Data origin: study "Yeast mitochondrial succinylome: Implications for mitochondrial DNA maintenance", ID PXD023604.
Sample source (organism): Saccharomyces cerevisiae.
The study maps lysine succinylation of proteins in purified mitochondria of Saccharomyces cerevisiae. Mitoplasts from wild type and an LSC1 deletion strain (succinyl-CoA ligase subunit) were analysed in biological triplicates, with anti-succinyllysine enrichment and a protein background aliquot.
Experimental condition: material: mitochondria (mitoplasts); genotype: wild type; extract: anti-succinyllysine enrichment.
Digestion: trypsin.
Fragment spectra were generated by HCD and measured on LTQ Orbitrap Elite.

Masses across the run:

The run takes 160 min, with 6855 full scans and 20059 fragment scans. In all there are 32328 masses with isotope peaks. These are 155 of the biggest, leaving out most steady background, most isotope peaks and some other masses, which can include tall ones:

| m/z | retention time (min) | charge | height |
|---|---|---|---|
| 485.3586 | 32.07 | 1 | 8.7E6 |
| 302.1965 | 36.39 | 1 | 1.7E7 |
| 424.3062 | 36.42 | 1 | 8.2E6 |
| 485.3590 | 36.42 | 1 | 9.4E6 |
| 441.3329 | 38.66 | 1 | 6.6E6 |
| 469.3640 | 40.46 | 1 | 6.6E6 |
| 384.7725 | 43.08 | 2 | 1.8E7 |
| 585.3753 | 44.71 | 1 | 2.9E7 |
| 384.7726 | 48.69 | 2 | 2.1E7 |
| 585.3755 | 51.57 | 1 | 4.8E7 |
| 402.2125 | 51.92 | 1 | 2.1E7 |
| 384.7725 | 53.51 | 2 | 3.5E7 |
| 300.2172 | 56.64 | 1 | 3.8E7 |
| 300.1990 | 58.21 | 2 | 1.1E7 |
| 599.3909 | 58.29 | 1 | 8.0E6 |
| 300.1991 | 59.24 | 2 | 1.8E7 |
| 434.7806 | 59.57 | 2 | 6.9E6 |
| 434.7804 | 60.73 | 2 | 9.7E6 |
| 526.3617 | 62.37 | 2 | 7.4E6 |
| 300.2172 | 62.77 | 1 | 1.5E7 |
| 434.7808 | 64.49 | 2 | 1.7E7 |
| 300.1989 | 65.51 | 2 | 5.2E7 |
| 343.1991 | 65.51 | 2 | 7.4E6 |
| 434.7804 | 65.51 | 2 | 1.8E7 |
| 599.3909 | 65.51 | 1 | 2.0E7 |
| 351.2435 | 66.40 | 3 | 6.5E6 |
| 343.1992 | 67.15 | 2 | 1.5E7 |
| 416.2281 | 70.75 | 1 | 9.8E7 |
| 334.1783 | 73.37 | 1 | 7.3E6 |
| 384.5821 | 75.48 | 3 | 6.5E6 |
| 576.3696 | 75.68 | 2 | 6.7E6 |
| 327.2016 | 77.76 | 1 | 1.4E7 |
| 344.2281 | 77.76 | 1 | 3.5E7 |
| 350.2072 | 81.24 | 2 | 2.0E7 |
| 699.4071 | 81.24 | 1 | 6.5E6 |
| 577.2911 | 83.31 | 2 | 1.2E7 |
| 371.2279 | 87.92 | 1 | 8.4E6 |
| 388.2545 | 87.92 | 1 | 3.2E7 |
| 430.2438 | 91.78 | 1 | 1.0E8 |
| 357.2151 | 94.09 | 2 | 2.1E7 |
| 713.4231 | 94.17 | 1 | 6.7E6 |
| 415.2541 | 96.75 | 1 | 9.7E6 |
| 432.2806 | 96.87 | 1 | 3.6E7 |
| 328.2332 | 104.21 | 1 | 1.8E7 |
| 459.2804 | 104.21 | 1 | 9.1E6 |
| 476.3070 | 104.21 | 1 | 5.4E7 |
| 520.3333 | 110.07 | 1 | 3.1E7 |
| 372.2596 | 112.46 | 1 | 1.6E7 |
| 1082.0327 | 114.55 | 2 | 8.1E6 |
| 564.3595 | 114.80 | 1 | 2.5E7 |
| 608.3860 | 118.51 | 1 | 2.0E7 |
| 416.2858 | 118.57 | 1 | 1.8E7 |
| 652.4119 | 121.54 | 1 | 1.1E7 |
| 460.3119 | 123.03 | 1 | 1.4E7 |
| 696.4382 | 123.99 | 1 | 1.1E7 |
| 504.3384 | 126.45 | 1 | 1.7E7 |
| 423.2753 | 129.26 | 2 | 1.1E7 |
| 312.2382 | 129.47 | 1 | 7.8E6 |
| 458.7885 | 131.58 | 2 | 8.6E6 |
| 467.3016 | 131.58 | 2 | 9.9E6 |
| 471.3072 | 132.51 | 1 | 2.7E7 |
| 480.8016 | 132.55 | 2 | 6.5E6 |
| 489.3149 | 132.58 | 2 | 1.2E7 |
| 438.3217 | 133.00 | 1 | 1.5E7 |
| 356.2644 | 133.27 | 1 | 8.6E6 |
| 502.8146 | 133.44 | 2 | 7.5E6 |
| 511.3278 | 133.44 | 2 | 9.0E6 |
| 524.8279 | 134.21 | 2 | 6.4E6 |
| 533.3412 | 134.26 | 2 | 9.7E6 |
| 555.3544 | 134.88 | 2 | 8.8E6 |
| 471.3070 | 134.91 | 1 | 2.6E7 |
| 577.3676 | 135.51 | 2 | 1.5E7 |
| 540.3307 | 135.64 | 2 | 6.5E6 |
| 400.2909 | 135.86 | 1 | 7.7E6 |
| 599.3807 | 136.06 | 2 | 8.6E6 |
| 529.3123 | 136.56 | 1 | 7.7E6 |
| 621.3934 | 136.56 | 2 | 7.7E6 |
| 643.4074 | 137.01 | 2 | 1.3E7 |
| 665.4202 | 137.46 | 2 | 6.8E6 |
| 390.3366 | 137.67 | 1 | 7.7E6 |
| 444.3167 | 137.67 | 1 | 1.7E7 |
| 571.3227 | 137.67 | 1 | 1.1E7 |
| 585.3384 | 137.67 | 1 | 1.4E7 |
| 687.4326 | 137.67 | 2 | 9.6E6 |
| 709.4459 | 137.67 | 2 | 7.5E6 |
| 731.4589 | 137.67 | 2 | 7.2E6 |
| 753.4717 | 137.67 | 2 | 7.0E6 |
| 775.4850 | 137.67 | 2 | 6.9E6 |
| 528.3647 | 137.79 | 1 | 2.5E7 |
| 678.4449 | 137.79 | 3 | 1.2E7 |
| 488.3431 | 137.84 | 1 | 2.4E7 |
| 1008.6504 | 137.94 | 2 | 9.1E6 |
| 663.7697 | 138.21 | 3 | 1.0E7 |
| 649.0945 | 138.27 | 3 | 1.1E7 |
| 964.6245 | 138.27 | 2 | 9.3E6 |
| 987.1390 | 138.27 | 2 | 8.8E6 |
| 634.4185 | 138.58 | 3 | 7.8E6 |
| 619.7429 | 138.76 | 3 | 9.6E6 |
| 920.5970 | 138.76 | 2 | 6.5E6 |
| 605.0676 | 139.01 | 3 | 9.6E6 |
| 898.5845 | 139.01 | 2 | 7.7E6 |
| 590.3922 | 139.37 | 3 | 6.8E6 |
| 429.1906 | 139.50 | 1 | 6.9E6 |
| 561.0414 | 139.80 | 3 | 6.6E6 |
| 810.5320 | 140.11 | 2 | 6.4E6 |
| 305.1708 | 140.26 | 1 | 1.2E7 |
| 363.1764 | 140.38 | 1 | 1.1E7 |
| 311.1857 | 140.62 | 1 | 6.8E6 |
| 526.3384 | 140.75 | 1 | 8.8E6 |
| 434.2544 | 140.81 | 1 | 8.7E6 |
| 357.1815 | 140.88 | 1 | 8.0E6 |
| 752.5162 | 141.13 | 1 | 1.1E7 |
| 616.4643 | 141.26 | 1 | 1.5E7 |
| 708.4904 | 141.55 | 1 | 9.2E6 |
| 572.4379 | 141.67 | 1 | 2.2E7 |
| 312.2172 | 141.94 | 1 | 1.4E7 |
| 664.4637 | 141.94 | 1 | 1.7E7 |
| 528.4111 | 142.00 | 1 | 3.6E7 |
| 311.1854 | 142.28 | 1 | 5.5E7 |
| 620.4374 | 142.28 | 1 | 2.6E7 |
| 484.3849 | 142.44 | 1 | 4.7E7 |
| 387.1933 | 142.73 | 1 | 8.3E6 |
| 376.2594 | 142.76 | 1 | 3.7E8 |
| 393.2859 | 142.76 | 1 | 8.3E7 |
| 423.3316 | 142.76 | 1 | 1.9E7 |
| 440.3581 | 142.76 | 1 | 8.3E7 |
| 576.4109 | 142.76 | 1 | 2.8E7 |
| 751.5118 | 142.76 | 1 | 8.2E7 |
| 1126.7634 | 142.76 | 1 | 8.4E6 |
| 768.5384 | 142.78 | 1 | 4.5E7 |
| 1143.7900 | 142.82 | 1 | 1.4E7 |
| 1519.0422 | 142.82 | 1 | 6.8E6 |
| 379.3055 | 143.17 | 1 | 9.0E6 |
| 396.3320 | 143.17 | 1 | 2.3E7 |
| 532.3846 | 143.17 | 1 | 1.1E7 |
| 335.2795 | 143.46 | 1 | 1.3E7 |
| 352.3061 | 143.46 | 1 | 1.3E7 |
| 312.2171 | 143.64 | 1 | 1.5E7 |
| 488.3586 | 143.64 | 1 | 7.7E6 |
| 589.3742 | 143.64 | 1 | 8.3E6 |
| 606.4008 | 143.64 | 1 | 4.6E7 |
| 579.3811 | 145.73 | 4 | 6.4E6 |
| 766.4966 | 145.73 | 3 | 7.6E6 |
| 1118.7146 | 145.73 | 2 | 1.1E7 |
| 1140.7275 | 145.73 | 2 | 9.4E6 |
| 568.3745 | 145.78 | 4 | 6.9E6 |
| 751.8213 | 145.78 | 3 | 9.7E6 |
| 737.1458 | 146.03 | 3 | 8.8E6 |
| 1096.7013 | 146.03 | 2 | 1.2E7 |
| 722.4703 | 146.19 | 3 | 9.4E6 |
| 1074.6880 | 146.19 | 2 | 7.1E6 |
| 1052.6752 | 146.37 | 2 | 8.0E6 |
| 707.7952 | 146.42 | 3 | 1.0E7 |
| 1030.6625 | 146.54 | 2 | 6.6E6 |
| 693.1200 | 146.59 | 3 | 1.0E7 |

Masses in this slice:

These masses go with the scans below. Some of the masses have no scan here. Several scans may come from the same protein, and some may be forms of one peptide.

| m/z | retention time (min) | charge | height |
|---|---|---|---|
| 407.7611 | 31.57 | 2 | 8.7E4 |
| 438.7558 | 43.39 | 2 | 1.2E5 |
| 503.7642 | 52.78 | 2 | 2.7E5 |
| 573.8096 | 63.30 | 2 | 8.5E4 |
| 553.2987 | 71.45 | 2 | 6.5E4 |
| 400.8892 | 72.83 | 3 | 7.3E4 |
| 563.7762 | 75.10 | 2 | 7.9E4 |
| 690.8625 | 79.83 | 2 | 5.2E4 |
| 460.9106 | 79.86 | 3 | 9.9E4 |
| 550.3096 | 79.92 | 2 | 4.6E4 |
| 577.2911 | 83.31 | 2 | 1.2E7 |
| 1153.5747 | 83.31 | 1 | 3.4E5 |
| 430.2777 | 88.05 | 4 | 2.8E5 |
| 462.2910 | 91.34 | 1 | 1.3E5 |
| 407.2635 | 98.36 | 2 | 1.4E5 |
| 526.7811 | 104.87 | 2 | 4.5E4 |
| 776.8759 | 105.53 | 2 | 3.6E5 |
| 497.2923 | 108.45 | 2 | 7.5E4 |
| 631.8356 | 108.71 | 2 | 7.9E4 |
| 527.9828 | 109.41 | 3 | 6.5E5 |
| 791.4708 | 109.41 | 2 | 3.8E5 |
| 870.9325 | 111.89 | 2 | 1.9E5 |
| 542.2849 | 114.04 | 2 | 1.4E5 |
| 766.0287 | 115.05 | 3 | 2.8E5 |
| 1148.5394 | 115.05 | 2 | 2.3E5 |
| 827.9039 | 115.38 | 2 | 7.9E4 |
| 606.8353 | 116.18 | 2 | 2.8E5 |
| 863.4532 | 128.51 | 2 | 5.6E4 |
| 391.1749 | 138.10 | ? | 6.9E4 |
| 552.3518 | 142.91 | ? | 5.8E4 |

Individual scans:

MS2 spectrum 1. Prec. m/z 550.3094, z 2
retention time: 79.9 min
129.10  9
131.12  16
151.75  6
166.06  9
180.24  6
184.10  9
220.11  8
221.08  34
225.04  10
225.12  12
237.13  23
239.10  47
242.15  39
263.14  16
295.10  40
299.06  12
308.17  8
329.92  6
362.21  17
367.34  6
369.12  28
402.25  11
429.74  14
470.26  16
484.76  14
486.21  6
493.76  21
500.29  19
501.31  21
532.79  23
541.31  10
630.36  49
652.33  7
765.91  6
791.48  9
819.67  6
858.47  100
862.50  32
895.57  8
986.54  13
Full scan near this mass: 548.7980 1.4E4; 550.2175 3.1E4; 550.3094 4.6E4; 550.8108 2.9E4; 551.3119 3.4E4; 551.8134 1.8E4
Marked peaks: 402.25 [y3 +NLR], 501.31 [y4 +V], 630.36 [y5 +E], 858.47 [y6 +K[Succinyl]], 429.74 [y6++], 986.54 [y7 +Q], 493.76 [y7++], 242.15 [b2 +LQ], 470.26 [b3 +K[Succinyl]], 484.76 [y7-H2O++], 225.12 [b2-NH3], 541.31 [prec-H2O++]
Top hit: LQK[Succinyl]EVNLR
How sure: 0.99

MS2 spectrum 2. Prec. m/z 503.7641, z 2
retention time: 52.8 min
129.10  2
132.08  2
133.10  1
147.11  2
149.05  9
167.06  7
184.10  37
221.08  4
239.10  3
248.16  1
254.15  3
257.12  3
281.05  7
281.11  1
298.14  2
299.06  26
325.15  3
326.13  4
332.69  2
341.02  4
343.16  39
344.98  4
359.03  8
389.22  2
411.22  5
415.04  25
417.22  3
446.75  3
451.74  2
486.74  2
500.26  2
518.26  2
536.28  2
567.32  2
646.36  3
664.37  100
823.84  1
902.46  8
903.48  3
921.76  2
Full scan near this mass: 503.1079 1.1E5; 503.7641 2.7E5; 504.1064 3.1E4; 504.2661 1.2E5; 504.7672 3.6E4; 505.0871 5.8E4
Marked peaks: 147.11 [y1 +K], 248.16 [y2 +T], 411.22 [y3 +Y], 567.32 [y5 +GV], 664.37 [y6 +P], 332.69 [y6++], 446.75 [y7++ +K[Succinyl]], 343.16 [b2 +NK[Succinyl]], 129.10 [y1-H2O], 646.36 [y6-H2O], 325.15 [b2-H2O], 326.13 [b2-NH3], 254.15 [internal PGV], 417.22 [internal PGVY], 518.26 [internal PGVYT]
Top hit: NK[Succinyl]PGVYTK
How sure: 0.99

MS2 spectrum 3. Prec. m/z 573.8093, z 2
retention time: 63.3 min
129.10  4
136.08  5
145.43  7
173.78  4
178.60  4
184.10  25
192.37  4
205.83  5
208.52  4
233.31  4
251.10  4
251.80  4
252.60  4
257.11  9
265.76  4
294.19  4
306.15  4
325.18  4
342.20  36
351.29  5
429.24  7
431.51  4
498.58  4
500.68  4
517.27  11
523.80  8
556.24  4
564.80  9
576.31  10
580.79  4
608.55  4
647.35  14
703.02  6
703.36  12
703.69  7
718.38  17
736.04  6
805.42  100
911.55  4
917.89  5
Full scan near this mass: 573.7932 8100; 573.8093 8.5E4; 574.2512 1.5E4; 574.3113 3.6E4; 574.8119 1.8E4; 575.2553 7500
Marked peaks: 576.31 [y5], 647.35 [y6 +A], 718.38 [y7 +A], 805.42 [y8 +S], 517.27 [y9++ +K[Succinyl]], 342.20 [b2 +LK[Succinyl]], 429.24 [b3 +S], 325.18 [b2-NH3], 564.80 [prec-H2O++]
Top hit: LK[Succinyl]SAASLNSR
How sure: 0.99

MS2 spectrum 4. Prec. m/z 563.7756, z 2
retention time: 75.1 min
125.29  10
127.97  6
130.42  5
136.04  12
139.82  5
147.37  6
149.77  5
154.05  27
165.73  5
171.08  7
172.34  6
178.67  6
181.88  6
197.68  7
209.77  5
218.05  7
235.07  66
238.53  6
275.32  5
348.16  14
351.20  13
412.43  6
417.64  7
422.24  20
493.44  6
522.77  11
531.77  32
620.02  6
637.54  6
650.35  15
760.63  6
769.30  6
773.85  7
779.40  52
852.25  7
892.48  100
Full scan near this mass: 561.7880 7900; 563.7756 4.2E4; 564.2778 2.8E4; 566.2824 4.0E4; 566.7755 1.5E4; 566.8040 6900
Marked peaks: 351.20 [y3 +GFK], 422.24 [y4 +A], 650.35 [y5 +K[Succinyl]], 779.40 [y6 +E], 892.48 [y7 +I], 235.07 [b2 +SM[Oxidation]], 348.16 [b3 +I], 171.08 [b2-CH4SO], 531.77 [prec-CH4SO++]
Top hit: SM[Oxidation]IEK[Succinyl]AGFK
How sure: 0.99

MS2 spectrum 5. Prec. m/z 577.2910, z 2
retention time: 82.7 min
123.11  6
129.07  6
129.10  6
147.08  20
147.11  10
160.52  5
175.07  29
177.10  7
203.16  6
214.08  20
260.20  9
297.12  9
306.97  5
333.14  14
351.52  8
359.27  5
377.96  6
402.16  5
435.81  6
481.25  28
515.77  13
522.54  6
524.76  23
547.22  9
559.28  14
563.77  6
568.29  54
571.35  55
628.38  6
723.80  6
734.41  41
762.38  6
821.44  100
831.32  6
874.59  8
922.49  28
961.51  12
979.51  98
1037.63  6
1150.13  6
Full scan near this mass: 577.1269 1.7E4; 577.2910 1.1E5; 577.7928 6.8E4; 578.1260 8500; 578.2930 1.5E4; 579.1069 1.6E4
Marked peaks: 147.11 [y1 +K], 260.20 [y2 +L], 359.27 [y3 +V], 571.35 [y5 +PD], 734.41 [y6 +Y], 821.44 [y7 +S], 922.49 [y8 +T], 979.51 [y9 +G], 175.07 [b2 +SS], 333.14 [b4 +GT], 129.10 [y1-H2O], 961.51 [y9-H2O], 481.25 [y9-H2O++], 524.76 [y10-H2O++], 214.08 [b3-H2O], 402.16 [b5-H2O], 147.08 [a2], 568.29 [prec-H2O++]
Top hit: SSGTSYPDVLK
How sure: 0.99

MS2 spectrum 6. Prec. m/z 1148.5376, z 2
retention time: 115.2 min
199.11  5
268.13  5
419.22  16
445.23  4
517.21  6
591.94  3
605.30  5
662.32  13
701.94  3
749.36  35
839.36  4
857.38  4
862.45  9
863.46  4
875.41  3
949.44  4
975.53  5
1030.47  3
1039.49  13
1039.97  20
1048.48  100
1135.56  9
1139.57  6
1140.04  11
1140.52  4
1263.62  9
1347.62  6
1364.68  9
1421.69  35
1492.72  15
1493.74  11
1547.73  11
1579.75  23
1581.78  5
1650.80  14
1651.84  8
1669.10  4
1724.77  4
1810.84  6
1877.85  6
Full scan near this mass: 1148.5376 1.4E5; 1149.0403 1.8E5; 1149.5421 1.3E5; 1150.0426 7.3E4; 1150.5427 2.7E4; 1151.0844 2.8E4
Marked peaks: 419.22 [y4], 605.30 [y5 +W], 662.32 [y6 +G], 749.36 [y7 +S], 862.45 [y8 +I], 975.53 [y9 +L], 1135.56 [y10 +C[Carbamidomethyl]], 1263.62 [y11 +Q], 1364.68 [y12 +T], 1421.69 [y13 +G], 1492.72 [y14 +A], 1579.75 [y15 +S], 1650.80 [y16 +A], 1810.84 [y17 +C[Carbamidomethyl]], 949.44 [y18++ +S], 1048.48 [y20++ +PT], 875.41 [b9], 1547.73 [b15], 1877.85 [b18 +SGW], 1347.62 [y12-NH3], 1039.49 [y20-H2O++], 1039.97 [y20-NH3++], 857.38 [b9-H2O], 1140.04 [prec-NH3++], 199.11 [internal PT], 517.21 [internal PTSC[Carbamidomethyl]A]
Top hit: SLPTSC[Carbamidomethyl]ASAGTQC[Carbamidomethyl]LISGWGNTK
How sure: 0.99

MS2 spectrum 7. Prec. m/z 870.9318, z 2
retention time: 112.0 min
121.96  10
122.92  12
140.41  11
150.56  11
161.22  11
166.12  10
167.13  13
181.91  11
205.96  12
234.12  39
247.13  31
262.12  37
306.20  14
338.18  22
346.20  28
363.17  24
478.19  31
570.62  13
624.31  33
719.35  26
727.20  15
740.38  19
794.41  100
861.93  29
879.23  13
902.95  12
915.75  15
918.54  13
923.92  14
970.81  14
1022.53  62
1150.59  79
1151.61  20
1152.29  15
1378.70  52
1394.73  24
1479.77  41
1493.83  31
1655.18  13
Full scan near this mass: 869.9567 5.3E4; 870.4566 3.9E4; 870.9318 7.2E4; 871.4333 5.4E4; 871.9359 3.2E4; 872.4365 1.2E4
Marked peaks: 338.18 [y2 +YR], 624.31 [y5 +NTA], 794.41 [y7 +GL], 1022.53 [y8 +K[Succinyl]], 1150.59 [y9 +Q], 1378.70 [y11 +DI], 1479.77 [y12 +T], 740.38 [y12++], 262.12 [b2 +NF], 363.17 [b3 +T], 478.19 [b4 +D], 719.35 [b6 +IQ], 234.12 [a2], 861.93 [prec-H2O++]
Top hit: NFTDIQK[Succinyl]GLNTAYR
How sure: 0.99

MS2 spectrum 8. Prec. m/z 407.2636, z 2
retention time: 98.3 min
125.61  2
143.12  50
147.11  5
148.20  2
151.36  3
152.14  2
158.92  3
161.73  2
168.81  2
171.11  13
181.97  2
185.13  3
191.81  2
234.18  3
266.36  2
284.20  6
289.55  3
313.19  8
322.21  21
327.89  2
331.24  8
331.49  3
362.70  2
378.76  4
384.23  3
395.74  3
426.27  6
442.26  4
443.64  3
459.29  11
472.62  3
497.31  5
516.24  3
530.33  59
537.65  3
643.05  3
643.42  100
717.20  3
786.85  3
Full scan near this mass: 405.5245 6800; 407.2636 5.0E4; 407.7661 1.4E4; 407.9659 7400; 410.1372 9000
Marked peaks: 147.11 [y1 +K], 331.24 [y3 +LA], 459.29 [y4 +Q], 530.33 [y5 +A], 643.42 [y6 +L], 322.21 [y6++], 378.76 [y7++ +L], 171.11 [b2 +GL], 284.20 [b3 +L], 442.26 [y4-NH3], 143.12 [a2], 185.13 [internal LA], 313.19 [internal LAQ], 384.23 [internal AQLA], 426.27 [internal LLAQ]
Top hit: GLLAQLAK
How sure: 0.99

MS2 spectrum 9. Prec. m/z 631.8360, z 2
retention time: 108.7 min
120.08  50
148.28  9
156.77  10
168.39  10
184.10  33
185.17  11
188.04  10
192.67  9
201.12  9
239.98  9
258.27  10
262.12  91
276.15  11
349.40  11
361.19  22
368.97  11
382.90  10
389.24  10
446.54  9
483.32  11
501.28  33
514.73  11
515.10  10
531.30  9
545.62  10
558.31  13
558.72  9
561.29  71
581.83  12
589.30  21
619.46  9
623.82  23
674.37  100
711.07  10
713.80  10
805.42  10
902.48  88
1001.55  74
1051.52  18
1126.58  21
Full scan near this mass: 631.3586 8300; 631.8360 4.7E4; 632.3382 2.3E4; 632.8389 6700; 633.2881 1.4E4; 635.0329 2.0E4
Marked peaks: 276.15 [y2 +EK], 389.24 [y3 +I], 561.29 [y5 +GD], 674.37 [y6 +I], 902.48 [y7 +K[Succinyl]], 1001.55 [y8 +V], 501.28 [y8++], 262.12 [b2 +FN], 361.19 [b3 +V], 589.30 [b4 +K[Succinyl]], 120.08 [immonium F]
Top hit: FNVK[Succinyl]IGDIEK
How sure: 0.99

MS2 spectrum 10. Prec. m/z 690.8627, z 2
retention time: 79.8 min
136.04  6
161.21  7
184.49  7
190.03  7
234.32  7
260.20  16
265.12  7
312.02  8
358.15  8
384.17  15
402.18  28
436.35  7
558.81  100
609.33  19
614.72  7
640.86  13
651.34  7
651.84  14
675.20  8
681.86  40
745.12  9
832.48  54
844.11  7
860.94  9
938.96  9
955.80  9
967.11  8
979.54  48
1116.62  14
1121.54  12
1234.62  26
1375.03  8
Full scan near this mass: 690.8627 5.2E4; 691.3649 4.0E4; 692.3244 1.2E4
Marked peaks: 260.20 [y2 +LK], 832.48 [y7], 979.54 [y8 +F], 1116.62 [y9 +H], 558.81 [y9++], 609.33 [y10++ +T], 265.12 [b2 +YT], 402.18 [b3 +H], 1121.54 [b9], 1234.62 [b10 +L], 384.17 [b3-H2O], 681.86 [prec-H2O++]
Top hit: YTHFGSK[Succinyl]TVLK
How sure: 0.99

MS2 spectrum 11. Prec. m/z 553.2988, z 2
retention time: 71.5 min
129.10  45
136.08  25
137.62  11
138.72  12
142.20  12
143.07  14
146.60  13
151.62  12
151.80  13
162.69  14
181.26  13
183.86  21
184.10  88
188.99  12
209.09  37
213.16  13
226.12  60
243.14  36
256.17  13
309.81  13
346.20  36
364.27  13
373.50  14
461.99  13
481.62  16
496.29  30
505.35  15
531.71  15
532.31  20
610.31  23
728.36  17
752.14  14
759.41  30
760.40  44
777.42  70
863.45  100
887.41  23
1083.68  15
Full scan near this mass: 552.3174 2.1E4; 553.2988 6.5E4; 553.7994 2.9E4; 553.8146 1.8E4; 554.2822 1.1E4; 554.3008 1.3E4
Marked peaks: 346.20 [y2 +K[Succinyl]V], 610.31 [y4 +YT], 863.45 [y7 +PGV], 243.14 [b2 +NK], 496.29 [b5 +PGV], 760.40 [b7 +YT], 226.12 [b2-NH3], 136.08 [immonium Y]
Top hit: NKPGVYTK[Succinyl]V
How sure: 0.35

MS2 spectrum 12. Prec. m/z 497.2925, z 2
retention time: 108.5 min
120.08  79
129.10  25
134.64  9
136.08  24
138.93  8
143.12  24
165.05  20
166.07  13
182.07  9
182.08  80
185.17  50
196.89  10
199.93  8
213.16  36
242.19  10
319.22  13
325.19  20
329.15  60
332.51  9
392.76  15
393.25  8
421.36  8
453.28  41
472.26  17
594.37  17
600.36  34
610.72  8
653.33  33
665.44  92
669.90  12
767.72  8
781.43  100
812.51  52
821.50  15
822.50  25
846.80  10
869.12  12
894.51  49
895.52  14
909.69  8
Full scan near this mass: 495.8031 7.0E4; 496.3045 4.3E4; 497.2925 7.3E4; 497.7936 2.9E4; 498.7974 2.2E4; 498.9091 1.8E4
Marked peaks: 182.08 [y1 +Y], 329.15 [y2 +F], 653.33 [y6], 781.43 [y7 +K], 894.51 [y8 +L], 213.16 [b2 +VL], 665.44 [b7], 812.51 [b8 +F], 185.17 [a2], 242.19 [internal LK], 325.19 [internal PGGI], 472.26 [internal PGGIF], 120.08 [immonium F], 136.08 [immonium Y]
Top hit: VLKPGGIFY
How sure: 0.99

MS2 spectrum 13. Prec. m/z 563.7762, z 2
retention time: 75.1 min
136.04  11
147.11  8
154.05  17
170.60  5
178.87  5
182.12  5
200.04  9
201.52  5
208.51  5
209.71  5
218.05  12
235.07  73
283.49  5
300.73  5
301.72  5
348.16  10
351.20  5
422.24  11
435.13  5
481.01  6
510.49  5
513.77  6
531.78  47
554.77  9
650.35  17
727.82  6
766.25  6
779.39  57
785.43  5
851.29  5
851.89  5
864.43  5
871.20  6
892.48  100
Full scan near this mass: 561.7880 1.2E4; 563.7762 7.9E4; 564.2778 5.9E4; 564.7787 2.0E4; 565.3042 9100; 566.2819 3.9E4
The same precursor as scan 4 and at about the same time. Recurring here: that scan's b2, b3, y3, y4, y5, y6 and y7.
Marked peaks: 147.11 [y1 +K], 351.20 [y3 +GF], 422.24 [y4 +A], 650.35 [y5 +K[Succinyl]], 779.39 [y6 +E], 892.48 [y7 +I], 235.07 [b2 +SM[Oxidation]], 348.16 [b3 +I], 531.78 [prec-CH4SO++], 554.77 [prec-H2O++]
Top hit: SM[Oxidation]IEK[Succinyl]AGFK
How sure: 0.99

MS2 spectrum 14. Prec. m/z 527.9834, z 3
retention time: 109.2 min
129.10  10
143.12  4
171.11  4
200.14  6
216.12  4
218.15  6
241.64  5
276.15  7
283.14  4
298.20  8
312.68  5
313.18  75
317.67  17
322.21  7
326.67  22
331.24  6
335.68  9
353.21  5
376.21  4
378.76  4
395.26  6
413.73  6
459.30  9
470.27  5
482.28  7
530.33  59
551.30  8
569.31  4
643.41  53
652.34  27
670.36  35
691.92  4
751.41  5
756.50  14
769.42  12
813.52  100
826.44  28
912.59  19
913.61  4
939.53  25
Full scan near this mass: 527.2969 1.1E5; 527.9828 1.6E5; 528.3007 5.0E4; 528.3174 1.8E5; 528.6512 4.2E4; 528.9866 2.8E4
Against scan 8, this peptide measures about 768.42 Da heavier. The peaks in common include scan 8's y3, y4, y5, y6, y6++ and y7++. Moved by the same mass: that scan's b2 to 939.53 (b10 here).
Marked peaks: 218.15 [y2 +AK], 331.24 [y3 +L], 459.30 [y4 +Q], 530.33 [y5 +A], 643.41 [y6 +L], 322.21 [y6++], 756.50 [y7 +L], 378.76 [y7++], 813.52 [y8 +G], 912.59 [y9 +V], 691.92 [y14++], 200.14 [b2 +KA], 482.28 [b5 +PGQ], 241.64 [b5++], 569.31 [b6 +S], 670.36 [b7 +T], 335.68 [b7++], 769.42 [b8 +V], 826.44 [b9 +G], 413.73 [b9++], 939.53 [b10 +L], 470.27 [b10++], 129.10 [y1-H2O], 551.30 [b6-H2O], 276.15 [b6-H2O++], 652.34 [b7-H2O], 326.67 [b7-H2O++], 751.41 [b8-H2O], 376.21 [b8-H2O++], 143.12 [internal GL-CO], 171.11 [internal GL], 283.14 [internal PGQ]
Top hit: KAPGQSTVGLLAQLAK
How sure: 0.99

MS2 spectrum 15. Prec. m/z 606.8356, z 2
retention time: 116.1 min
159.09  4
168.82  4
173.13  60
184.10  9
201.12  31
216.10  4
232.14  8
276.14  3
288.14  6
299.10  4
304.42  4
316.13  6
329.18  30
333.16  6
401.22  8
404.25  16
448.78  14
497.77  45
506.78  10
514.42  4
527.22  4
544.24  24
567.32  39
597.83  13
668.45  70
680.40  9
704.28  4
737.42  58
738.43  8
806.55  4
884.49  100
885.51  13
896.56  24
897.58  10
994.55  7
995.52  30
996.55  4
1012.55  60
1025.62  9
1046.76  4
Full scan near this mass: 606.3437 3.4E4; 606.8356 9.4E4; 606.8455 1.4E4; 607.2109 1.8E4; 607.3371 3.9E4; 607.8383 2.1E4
Marked peaks: 404.25 [y4], 567.32 [y5 +Y], 680.40 [y6 +I], 737.42 [y7 +G], 884.49 [y8 +F], 1012.55 [y9 +Q], 506.78 [y9++], 201.12 [b2 +SL], 329.18 [b3 +Q], 995.52 [y9-NH3], 497.77 [y9-H2O++], 173.13 [a2], 597.83 [prec-H2O++], 333.16 [internal QFG]
Top hit: SLQFGIYGSLK
How sure: 0.99

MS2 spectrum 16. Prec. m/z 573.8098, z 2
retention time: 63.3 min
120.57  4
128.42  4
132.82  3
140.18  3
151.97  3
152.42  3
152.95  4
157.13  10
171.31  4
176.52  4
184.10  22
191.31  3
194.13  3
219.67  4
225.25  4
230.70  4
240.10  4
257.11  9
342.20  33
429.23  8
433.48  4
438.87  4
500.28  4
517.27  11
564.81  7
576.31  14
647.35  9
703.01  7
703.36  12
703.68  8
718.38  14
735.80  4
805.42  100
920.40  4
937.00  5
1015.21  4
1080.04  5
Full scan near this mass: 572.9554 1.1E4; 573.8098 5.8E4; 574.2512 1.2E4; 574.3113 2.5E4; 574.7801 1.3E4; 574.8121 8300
The same precursor as scan 3 and at about the same time. Shared peaks include that scan's b2, b3, y5, y6, y7, y8 and y9++.
Marked peaks: 576.31 [y5], 647.35 [y6 +A], 718.38 [y7 +A], 805.42 [y8 +S], 517.27 [y9++ +K[Succinyl]], 342.20 [b2 +LK[Succinyl]], 429.23 [b3 +S], 500.28 [b4 +A], 564.81 [prec-H2O++]
Top hit: LK[Succinyl]SAASLNSR
How sure: 0.99

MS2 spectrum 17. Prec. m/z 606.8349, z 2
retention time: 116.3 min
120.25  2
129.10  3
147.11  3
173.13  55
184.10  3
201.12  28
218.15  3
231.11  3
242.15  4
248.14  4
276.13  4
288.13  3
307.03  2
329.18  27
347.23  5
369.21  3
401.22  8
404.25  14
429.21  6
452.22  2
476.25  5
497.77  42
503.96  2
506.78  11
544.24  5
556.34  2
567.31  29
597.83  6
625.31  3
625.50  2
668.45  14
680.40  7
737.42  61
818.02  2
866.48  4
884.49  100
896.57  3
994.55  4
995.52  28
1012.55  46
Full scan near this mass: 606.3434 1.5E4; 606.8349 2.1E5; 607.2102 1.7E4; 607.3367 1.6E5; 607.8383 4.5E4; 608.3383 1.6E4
The same precursor as scan 15 and at about the same time. Recurring here: that scan's b3, y4, y5, y6, y7, y8, y9 and y9++.
Marked peaks: 147.11 [y1 +K], 347.23 [y3 +SL], 404.25 [y4 +G], 567.31 [y5 +Y], 680.40 [y6 +I], 737.42 [y7 +G], 369.21 [y7++], 884.49 [y8 +F], 1012.55 [y9 +Q], 506.78 [y9++], 201.12 [b2 +SL], 329.18 [b3 +Q], 476.25 [b4 +F], 129.10 [y1-H2O], 866.48 [y8-H2O], 995.52 [y9-NH3], 497.77 [y9-H2O++], 173.13 [a2], 597.83 [prec-H2O++], 242.15 [internal LQ], 248.14 [internal QF-CO], 276.13 [internal QF]
Top hit: SLQFGIYGSLK
How sure: 0.99

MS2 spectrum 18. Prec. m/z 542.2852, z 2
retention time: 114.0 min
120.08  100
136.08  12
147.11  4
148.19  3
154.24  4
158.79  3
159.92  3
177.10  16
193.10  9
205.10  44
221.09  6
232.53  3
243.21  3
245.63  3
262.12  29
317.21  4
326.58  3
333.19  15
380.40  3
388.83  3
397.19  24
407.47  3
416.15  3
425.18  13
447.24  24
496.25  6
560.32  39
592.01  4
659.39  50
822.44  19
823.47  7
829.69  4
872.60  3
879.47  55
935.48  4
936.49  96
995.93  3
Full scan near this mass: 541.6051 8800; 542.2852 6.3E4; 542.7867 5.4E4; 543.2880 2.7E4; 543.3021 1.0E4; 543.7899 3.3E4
Marked peaks: 147.11 [y1 +K], 333.19 [y2 +W], 447.24 [y3 +N], 560.32 [y4 +I], 659.39 [y5 +V], 822.44 [y6 +Y], 879.47 [y7 +G], 936.49 [y8 +G], 205.10 [b2 +FG], 262.12 [b3 +G], 425.18 [b4 +Y], 177.10 [a2], 397.19 [a4], 193.10 [internal GY-CO], 221.09 [internal GY], 120.08 [immonium F], 136.08 [immonium Y]
Top hit: FGGYVINWK
How sure: 0.99

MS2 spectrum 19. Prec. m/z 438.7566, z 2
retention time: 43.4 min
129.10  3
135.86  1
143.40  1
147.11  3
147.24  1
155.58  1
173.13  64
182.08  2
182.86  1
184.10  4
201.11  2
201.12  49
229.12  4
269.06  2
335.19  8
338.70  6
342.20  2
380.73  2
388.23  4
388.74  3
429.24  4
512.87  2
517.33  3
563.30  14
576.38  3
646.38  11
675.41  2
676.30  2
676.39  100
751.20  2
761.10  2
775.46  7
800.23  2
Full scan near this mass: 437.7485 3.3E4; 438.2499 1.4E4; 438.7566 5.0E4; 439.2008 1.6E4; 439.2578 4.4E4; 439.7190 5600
Marked peaks: 147.11 [y1 +K], 335.19 [y3 +ST], 563.30 [y4 +K[Succinyl]], 676.39 [y5 +L], 338.70 [y5++], 775.46 [y6 +V], 388.23 [y6++], 201.12 [b2 +TV], 129.10 [y1-H2O], 173.13 [a2], 342.20 [internal LK[Succinyl]], 429.24 [internal LK[Succinyl]S]
Top hit: TVLK[Succinyl]STK
How sure: 0.95

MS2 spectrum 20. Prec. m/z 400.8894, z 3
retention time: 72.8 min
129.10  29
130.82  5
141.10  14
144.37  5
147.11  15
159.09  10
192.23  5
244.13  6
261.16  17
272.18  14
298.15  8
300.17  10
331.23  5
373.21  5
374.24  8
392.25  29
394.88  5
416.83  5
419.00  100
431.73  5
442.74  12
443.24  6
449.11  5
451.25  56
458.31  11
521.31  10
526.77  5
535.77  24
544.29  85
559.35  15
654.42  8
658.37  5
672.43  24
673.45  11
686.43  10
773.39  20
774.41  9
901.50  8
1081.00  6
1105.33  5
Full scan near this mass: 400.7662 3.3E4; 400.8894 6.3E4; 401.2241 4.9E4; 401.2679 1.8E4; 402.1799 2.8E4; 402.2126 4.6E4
Marked peaks: 147.11 [y1 +K], 261.16 [y2 +N], 374.24 [y3 +I], 521.31 [y4 +F], 658.37 [y5 +H], 773.39 [y6 +D], 901.50 [y7 +K], 451.25 [y7++], 544.29 [y8++ +W], 300.17 [b2 +LW], 129.10 [y1-H2O], 244.13 [y2-NH3], 442.74 [y7-NH3++], 535.77 [y8-NH3++], 272.18 [a2], 394.88 [prec-H2O+++], 159.09 [immonium W]
Top hit: LWKDHFINK
How sure: 0.99

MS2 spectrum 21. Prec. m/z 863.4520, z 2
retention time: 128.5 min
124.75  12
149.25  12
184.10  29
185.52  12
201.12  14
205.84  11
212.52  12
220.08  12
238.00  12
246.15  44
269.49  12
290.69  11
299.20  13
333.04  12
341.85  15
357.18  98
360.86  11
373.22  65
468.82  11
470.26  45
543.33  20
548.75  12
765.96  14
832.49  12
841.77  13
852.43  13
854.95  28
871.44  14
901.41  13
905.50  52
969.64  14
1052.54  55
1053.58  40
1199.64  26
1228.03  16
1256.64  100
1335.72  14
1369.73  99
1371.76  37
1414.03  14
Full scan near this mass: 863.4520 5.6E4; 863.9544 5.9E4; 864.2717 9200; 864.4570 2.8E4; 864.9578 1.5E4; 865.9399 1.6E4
Marked peaks: 373.22 [y3 +PTR], 543.33 [y5 +GL], 905.50 [y9], 1052.54 [y10 +F], 1199.64 [y11 +F], 1256.64 [y12 +G], 1369.73 [y13 +L], 357.18 [b2 +K[Succinyl]Q], 470.26 [b3 +L], 201.12 [a1], 854.95 [prec-NH3++]
Top hit: K[Succinyl]QLGFFGSFAGLPTR
How sure: 0.90

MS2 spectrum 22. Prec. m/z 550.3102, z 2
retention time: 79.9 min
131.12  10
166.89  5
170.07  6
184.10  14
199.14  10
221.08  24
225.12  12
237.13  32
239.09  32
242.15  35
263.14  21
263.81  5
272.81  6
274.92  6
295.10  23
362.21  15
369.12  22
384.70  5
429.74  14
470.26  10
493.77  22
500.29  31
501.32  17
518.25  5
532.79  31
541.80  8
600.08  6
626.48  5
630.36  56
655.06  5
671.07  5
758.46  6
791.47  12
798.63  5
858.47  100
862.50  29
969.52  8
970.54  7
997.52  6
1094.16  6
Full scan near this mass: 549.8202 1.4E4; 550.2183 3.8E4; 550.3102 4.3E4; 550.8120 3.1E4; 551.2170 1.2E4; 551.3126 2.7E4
The same precursor as scan 1 and at about the same time. The peaks in common include that scan's b2, b3, y4, y5, y6, y6++ and y7++.
Marked peaks: 501.32 [y4], 630.36 [y5 +E], 858.47 [y6 +K[Succinyl]], 429.74 [y6++], 493.77 [y7++ +Q], 242.15 [b2 +LQ], 470.26 [b3 +K[Succinyl]], 225.12 [b2-NH3], 541.80 [prec-NH3++]
Top hit: LQK[Succinyl]EVNLR
How sure: 0.98

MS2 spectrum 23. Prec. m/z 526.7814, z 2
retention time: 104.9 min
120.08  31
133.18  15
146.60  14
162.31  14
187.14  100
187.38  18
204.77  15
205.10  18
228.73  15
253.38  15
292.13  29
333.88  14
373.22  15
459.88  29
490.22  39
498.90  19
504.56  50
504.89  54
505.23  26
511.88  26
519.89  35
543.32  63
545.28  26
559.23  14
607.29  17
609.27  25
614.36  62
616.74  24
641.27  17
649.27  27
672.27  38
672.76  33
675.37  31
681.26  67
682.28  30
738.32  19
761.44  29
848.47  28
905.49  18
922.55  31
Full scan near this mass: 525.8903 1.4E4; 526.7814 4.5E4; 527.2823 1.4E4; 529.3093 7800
Against scan 21, the neutral mass is about 673.34 Da lighter. Shared peaks include that scan's y3, y5 and y9.
Marked peaks: 373.22 [y3 +PTR], 543.32 [y5 +GL], 614.36 [y6 +A], 761.44 [y7 +F], 848.47 [y8 +S], 905.49 [y9 +G], 205.10 [b2 +FG], 292.13 [b3 +S], 120.08 [immonium F]
Top hit: FGSFAGLPTR
How sure: 0.99

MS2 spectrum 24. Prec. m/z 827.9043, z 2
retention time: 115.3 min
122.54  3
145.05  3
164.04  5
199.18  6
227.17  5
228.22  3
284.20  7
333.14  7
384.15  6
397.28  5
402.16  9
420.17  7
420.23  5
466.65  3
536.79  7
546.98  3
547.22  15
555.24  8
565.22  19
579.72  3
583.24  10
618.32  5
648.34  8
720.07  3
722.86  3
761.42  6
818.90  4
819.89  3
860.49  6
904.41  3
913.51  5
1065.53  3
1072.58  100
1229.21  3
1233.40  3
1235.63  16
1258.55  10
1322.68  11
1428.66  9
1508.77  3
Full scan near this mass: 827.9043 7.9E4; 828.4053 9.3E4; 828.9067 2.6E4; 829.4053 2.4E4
Against scan 5, the neutral mass is about 501.23 Da heavier. Recurring here: scan 5's b4. Shifted by that mass: scan 5's y1 to 648.34 (y4 here), y2 to 761.42 (y5 here), y3 to 860.49 (y6 here), y5 to 1072.58 (y8 here), y6 to 1235.63 (y9 here).
Marked peaks: 420.23 [y3 +C[Carbamidomethyl]LK], 648.34 [y4 +K[Succinyl]], 761.42 [y5 +L], 860.49 [y6 +V], 1072.58 [y8 +PD], 536.79 [y8++], 1235.63 [y9 +Y], 618.32 [y9++], 1322.68 [y10 +S], 333.14 [b4], 420.17 [b5 +S], 583.24 [b6 +Y], 402.16 [b5-H2O], 565.22 [b6-H2O], 555.24 [a6], 818.90 [prec-H2O++]
Top hit: SSGTSYPDVLK[Succinyl]C[Carbamidomethyl]LK
How sure: 0.95

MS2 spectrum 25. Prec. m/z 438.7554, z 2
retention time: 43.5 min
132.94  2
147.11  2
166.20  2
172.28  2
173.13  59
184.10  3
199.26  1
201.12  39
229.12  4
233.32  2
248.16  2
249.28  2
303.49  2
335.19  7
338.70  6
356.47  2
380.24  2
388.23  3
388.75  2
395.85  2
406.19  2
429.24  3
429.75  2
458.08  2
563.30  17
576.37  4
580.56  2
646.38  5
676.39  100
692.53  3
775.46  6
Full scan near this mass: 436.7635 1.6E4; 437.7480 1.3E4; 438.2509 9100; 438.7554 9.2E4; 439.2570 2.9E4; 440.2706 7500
The same precursor as scan 19 and at about the same time. Shared peaks include scan 19's b2, y1, y3, y4, y5, y5++, y6 and y6++.
Marked peaks: 147.11 [y1 +K], 248.16 [y2 +T], 335.19 [y3 +S], 563.30 [y4 +K[Succinyl]], 676.39 [y5 +L], 338.70 [y5++], 775.46 [y6 +V], 388.23 [y6++], 201.12 [b2 +TV], 173.13 [a2], 429.75 [prec-H2O++], 429.24 [internal LK[Succinyl]S]
Top hit: TVLK[Succinyl]STK
How sure: 0.99

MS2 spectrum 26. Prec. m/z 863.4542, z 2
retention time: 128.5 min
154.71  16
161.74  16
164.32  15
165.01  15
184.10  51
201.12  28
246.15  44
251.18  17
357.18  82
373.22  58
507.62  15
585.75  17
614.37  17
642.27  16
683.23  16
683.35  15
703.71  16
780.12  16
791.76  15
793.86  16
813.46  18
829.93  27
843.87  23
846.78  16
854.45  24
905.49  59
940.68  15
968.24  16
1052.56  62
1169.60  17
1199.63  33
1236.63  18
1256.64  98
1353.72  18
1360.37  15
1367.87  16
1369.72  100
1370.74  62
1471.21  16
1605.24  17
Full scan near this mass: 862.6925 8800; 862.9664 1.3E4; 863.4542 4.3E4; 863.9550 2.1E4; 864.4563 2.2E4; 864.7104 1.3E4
Same precursor as scan 21 and at about the same time. The peaks in common include that scan's b2, y3, y9, y10, y11, y12 and y13.
Marked peaks: 373.22 [y3 +PTR], 614.37 [y6 +AGL], 905.49 [y9 +GSF], 1052.56 [y10 +F], 1199.63 [y11 +F], 1256.64 [y12 +G], 1369.72 [y13 +L], 357.18 [b2 +K[Succinyl]Q], 201.12 [a1], 854.45 [prec-H2O++]
Top hit: K[Succinyl]QLGFFGSFAGLPTR
How sure: 0.90

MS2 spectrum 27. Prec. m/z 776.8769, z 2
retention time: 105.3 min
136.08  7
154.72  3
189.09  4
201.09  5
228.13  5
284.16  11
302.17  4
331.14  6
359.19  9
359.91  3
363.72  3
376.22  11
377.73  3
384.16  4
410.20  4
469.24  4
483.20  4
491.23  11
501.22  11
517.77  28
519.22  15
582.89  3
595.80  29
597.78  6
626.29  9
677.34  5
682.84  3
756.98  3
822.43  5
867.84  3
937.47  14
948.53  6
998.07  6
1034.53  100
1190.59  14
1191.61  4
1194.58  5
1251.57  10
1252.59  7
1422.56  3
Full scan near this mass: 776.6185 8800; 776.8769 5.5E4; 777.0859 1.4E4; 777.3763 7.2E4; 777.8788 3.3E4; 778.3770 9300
Marked peaks: 384.16 [y5], 626.29 [y7 +EI], 937.47 [y10 +PTI], 469.24 [y10++], 1034.53 [y11 +P], 517.77 [y11++], 597.78 [y12++ +C[Carbamidomethyl]], 1251.57 [y13 +G], 682.84 [y14++ +L], 189.09 [b2 +ST], 302.17 [b3 +L], 359.19 [b4 +G], 519.22 [b5 +C[Carbamidomethyl]], 284.16 [b3-H2O], 501.22 [b5-H2O], 491.23 [a5], 228.13 [internal IGG], 331.14 [internal LGC[Carbamidomethyl]]
Top hit: STLGC[Carbamidomethyl]PPTIEIGGGGH
How sure: 0.90

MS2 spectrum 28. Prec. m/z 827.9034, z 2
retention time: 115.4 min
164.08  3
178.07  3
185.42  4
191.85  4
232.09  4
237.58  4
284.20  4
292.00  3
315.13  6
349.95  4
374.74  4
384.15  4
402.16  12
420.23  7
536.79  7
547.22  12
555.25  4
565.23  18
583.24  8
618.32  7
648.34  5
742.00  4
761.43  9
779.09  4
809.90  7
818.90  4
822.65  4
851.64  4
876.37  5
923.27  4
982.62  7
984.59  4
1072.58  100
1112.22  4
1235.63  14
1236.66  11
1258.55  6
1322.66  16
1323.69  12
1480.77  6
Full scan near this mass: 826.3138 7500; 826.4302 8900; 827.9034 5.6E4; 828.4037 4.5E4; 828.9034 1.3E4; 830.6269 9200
Same precursor as scan 24 and at about the same time. Recurring here: that scan's y3, y4, y5, y8, y8++, y9, y9++ and y10.
Marked peaks: 420.23 [y3 +C[Carbamidomethyl]LK], 648.34 [y4 +K[Succinyl]], 761.43 [y5 +L], 1072.58 [y8 +PDV], 536.79 [y8++], 1235.63 [y9 +Y], 618.32 [y9++], 1322.66 [y10 +S], 232.09 [b3 +SSG], 583.24 [b6 +TSY], 315.13 [b4-H2O], 402.16 [b5-H2O], 565.23 [b6-H2O], 876.37 [b9-H2O], 818.90 [prec-H2O++]
Top hit: SSGTSYPDVLK[Succinyl]C[Carbamidomethyl]LK
How sure: 0.98

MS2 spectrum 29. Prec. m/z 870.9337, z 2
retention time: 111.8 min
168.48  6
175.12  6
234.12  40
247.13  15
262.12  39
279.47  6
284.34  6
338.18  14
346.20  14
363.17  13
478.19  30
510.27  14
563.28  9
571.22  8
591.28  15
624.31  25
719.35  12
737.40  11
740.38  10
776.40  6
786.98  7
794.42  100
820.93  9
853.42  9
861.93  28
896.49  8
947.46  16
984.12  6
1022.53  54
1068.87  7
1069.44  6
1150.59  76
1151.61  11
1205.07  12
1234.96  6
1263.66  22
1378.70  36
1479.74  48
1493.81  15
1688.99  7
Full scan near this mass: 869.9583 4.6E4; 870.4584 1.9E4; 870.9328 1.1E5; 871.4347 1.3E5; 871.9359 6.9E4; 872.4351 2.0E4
Same precursor as scan 7 and at about the same time. Shared peaks include scan 7's y2, y5, y7, y8, y9, y11, y12 and y12++.
Marked peaks: 175.12 [y1 +R], 338.18 [y2 +Y], 510.27 [y4 +TA], 624.31 [y5 +N], 737.40 [y6 +L], 794.42 [y7 +G], 1022.53 [y8 +K[Succinyl]], 1150.59 [y9 +Q], 1263.66 [y10 +I], 1378.70 [y11 +D], 1479.74 [y12 +T], 740.38 [y12++], 262.12 [b2 +NF], 363.17 [b3 +T], 478.19 [b4 +D], 591.28 [b5 +I], 719.35 [b6 +Q], 947.46 [b7 +K[Succinyl]], 776.40 [y7-H2O], 234.12 [a2], 861.93 [prec-H2O++]
Top hit: NFTDIQK[Succinyl]GLNTAYR
How sure: 0.99

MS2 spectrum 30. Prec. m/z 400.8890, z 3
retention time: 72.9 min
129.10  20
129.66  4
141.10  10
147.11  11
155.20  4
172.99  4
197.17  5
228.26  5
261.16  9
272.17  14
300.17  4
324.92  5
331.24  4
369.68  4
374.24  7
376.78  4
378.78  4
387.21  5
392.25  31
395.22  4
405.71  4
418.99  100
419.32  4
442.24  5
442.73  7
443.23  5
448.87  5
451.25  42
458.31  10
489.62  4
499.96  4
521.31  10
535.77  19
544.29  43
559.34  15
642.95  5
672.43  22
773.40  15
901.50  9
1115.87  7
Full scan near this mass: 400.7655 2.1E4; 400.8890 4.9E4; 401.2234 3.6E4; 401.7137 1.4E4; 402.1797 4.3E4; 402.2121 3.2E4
Same precursor as scan 20 and at about the same time. Shared peaks include that scan's y1, y2, y3, y4, y6, y7, y7++ and y8++.
Marked peaks: 147.11 [y1 +K], 261.16 [y2 +N], 374.24 [y3 +I], 521.31 [y4 +F], 773.40 [y6 +DH], 387.21 [y6++], 901.50 [y7 +K], 451.25 [y7++], 544.29 [y8++ +W], 300.17 [b2 +LW], 129.10 [y1-H2O], 442.24 [y7-H2O++], 442.73 [y7-NH3++], 535.77 [y8-NH3++], 405.71 [b6-NH3++], 272.17 [a2]
Top hit: LWKDHFINK
How sure: 0.99

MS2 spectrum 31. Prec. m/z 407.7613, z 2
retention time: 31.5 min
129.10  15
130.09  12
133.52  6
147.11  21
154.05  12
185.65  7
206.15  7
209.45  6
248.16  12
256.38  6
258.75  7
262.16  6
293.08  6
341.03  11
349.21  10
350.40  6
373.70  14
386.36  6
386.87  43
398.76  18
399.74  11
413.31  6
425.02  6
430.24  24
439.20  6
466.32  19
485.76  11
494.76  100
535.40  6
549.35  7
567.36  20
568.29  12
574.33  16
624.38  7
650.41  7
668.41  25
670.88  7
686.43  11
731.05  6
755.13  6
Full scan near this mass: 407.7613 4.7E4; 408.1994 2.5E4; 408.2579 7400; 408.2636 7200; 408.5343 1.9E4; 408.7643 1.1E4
Marked peaks: 147.11 [y1 +K], 248.16 [y2 +T], 349.21 [y3 +T], 466.32 [b4], 567.36 [b5 +T], 668.41 [b6 +T], 129.10 [y1-H2O], 130.09 [y1-NH3], 549.35 [b5-H2O], 650.41 [b6-H2O], 398.76 [prec-H2O++]
Top hit: RVPLTTK
How sure: 0.25

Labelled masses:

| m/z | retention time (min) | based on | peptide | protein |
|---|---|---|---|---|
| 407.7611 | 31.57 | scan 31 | RVPLTTK (only a guess) | MRPL27, if the peptide is right |
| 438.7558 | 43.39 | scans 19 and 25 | TVLK[Succinyl]STK | COQ5 |
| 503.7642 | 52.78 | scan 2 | NK[Succinyl]PGVYTK | PRSS1 of Bos taurus, a contaminant |
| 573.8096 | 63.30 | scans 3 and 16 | LK[Succinyl]SAASLNSR | PRSS1 of Bos taurus, a contaminant |
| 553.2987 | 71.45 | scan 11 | NKPGVYTK[Succinyl]V (only a guess) | PRSS1 of Bos taurus, a contaminant, if the peptide is right |
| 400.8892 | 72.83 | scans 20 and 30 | LWKDHFINK | COQ5 |
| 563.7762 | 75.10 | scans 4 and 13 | SM[Oxidation]IEK[Succinyl]AGFK | COQ5 |
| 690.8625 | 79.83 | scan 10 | YTHFGSK[Succinyl]TVLK | COQ5 |
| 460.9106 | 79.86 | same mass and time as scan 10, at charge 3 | YTHFGSK[Succinyl]TVLK | COQ5 |
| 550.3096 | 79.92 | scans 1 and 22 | LQK[Succinyl]EVNLR | NDE2 |
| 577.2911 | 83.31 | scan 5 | SSGTSYPDVLK | PRSS1 of Bos taurus, a contaminant |
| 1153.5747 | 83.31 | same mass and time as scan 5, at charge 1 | SSGTSYPDVLK | PRSS1 of Bos taurus, a contaminant |
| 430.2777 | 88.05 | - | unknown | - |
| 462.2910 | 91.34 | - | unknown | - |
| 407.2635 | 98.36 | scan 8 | GLLAQLAK | MIR1 |
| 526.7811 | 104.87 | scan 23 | FGSFAGLPTR | MIR1 |
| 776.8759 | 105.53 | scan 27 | STLGC[Carbamidomethyl]PPTIEIGGGGH | MIR1 |
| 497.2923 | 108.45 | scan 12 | VLKPGGIFY | COQ5 |
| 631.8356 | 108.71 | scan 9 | FNVK[Succinyl]IGDIEK | RPS22A (or a close relative) |
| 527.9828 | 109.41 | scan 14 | KAPGQSTVGLLAQLAK | MIR1 |
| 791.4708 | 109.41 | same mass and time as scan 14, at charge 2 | KAPGQSTVGLLAQLAK | MIR1 |
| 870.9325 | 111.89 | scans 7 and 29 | NFTDIQK[Succinyl]GLNTAYR | COQ5 |
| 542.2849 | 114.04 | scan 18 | FGGYVINWK | MRPL27 |
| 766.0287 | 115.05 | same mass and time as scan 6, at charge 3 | SLPTSC[Carbamidomethyl]ASAGTQC[Carbamidomethyl]LISGWGNTK | PRSS1 of Bos taurus, a contaminant |
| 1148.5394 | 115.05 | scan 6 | SLPTSC[Carbamidomethyl]ASAGTQC[Carbamidomethyl]LISGWGNTK | PRSS1 of Bos taurus, a contaminant |
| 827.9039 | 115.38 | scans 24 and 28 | SSGTSYPDVLK[Succinyl]C[Carbamidomethyl]LK | PRSS1 of Bos taurus, a contaminant |
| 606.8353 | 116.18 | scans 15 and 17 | SLQFGIYGSLK | MIR1 |
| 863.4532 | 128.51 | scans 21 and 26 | K[Succinyl]QLGFFGSFAGLPTR | MIR1 |
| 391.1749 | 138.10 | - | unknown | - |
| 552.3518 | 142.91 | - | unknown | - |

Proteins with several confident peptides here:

- Scans 2, 3, 5, 6, 16, 24 and 28: 5 peptides of Serine protease 1 (PRSS1, P00760, Bos taurus), a common contaminant. These scans cover residues 113-122, 127-162 and 224-231 of its 246 residues. Scan 11 may belong here too.
- Scans 4, 7, 10, 12, 13, 19, 20, 25, 29 and 30: 6 peptides of 2-methoxy-6-polyprenyl-1,4-benzoquinol methylase, mitochondrial (COQ5, P49017). These scans cover residues 50-63, 92-100, 202-224 and 279-287 of its 307 residues.
- Scans 8, 14, 15, 17, 21, 23, 26 and 27: 6 peptides of Mitochondrial phosphate carrier protein (MIR1, P23641). These scans cover residues 247-276 and 285-311 of its 311 residues.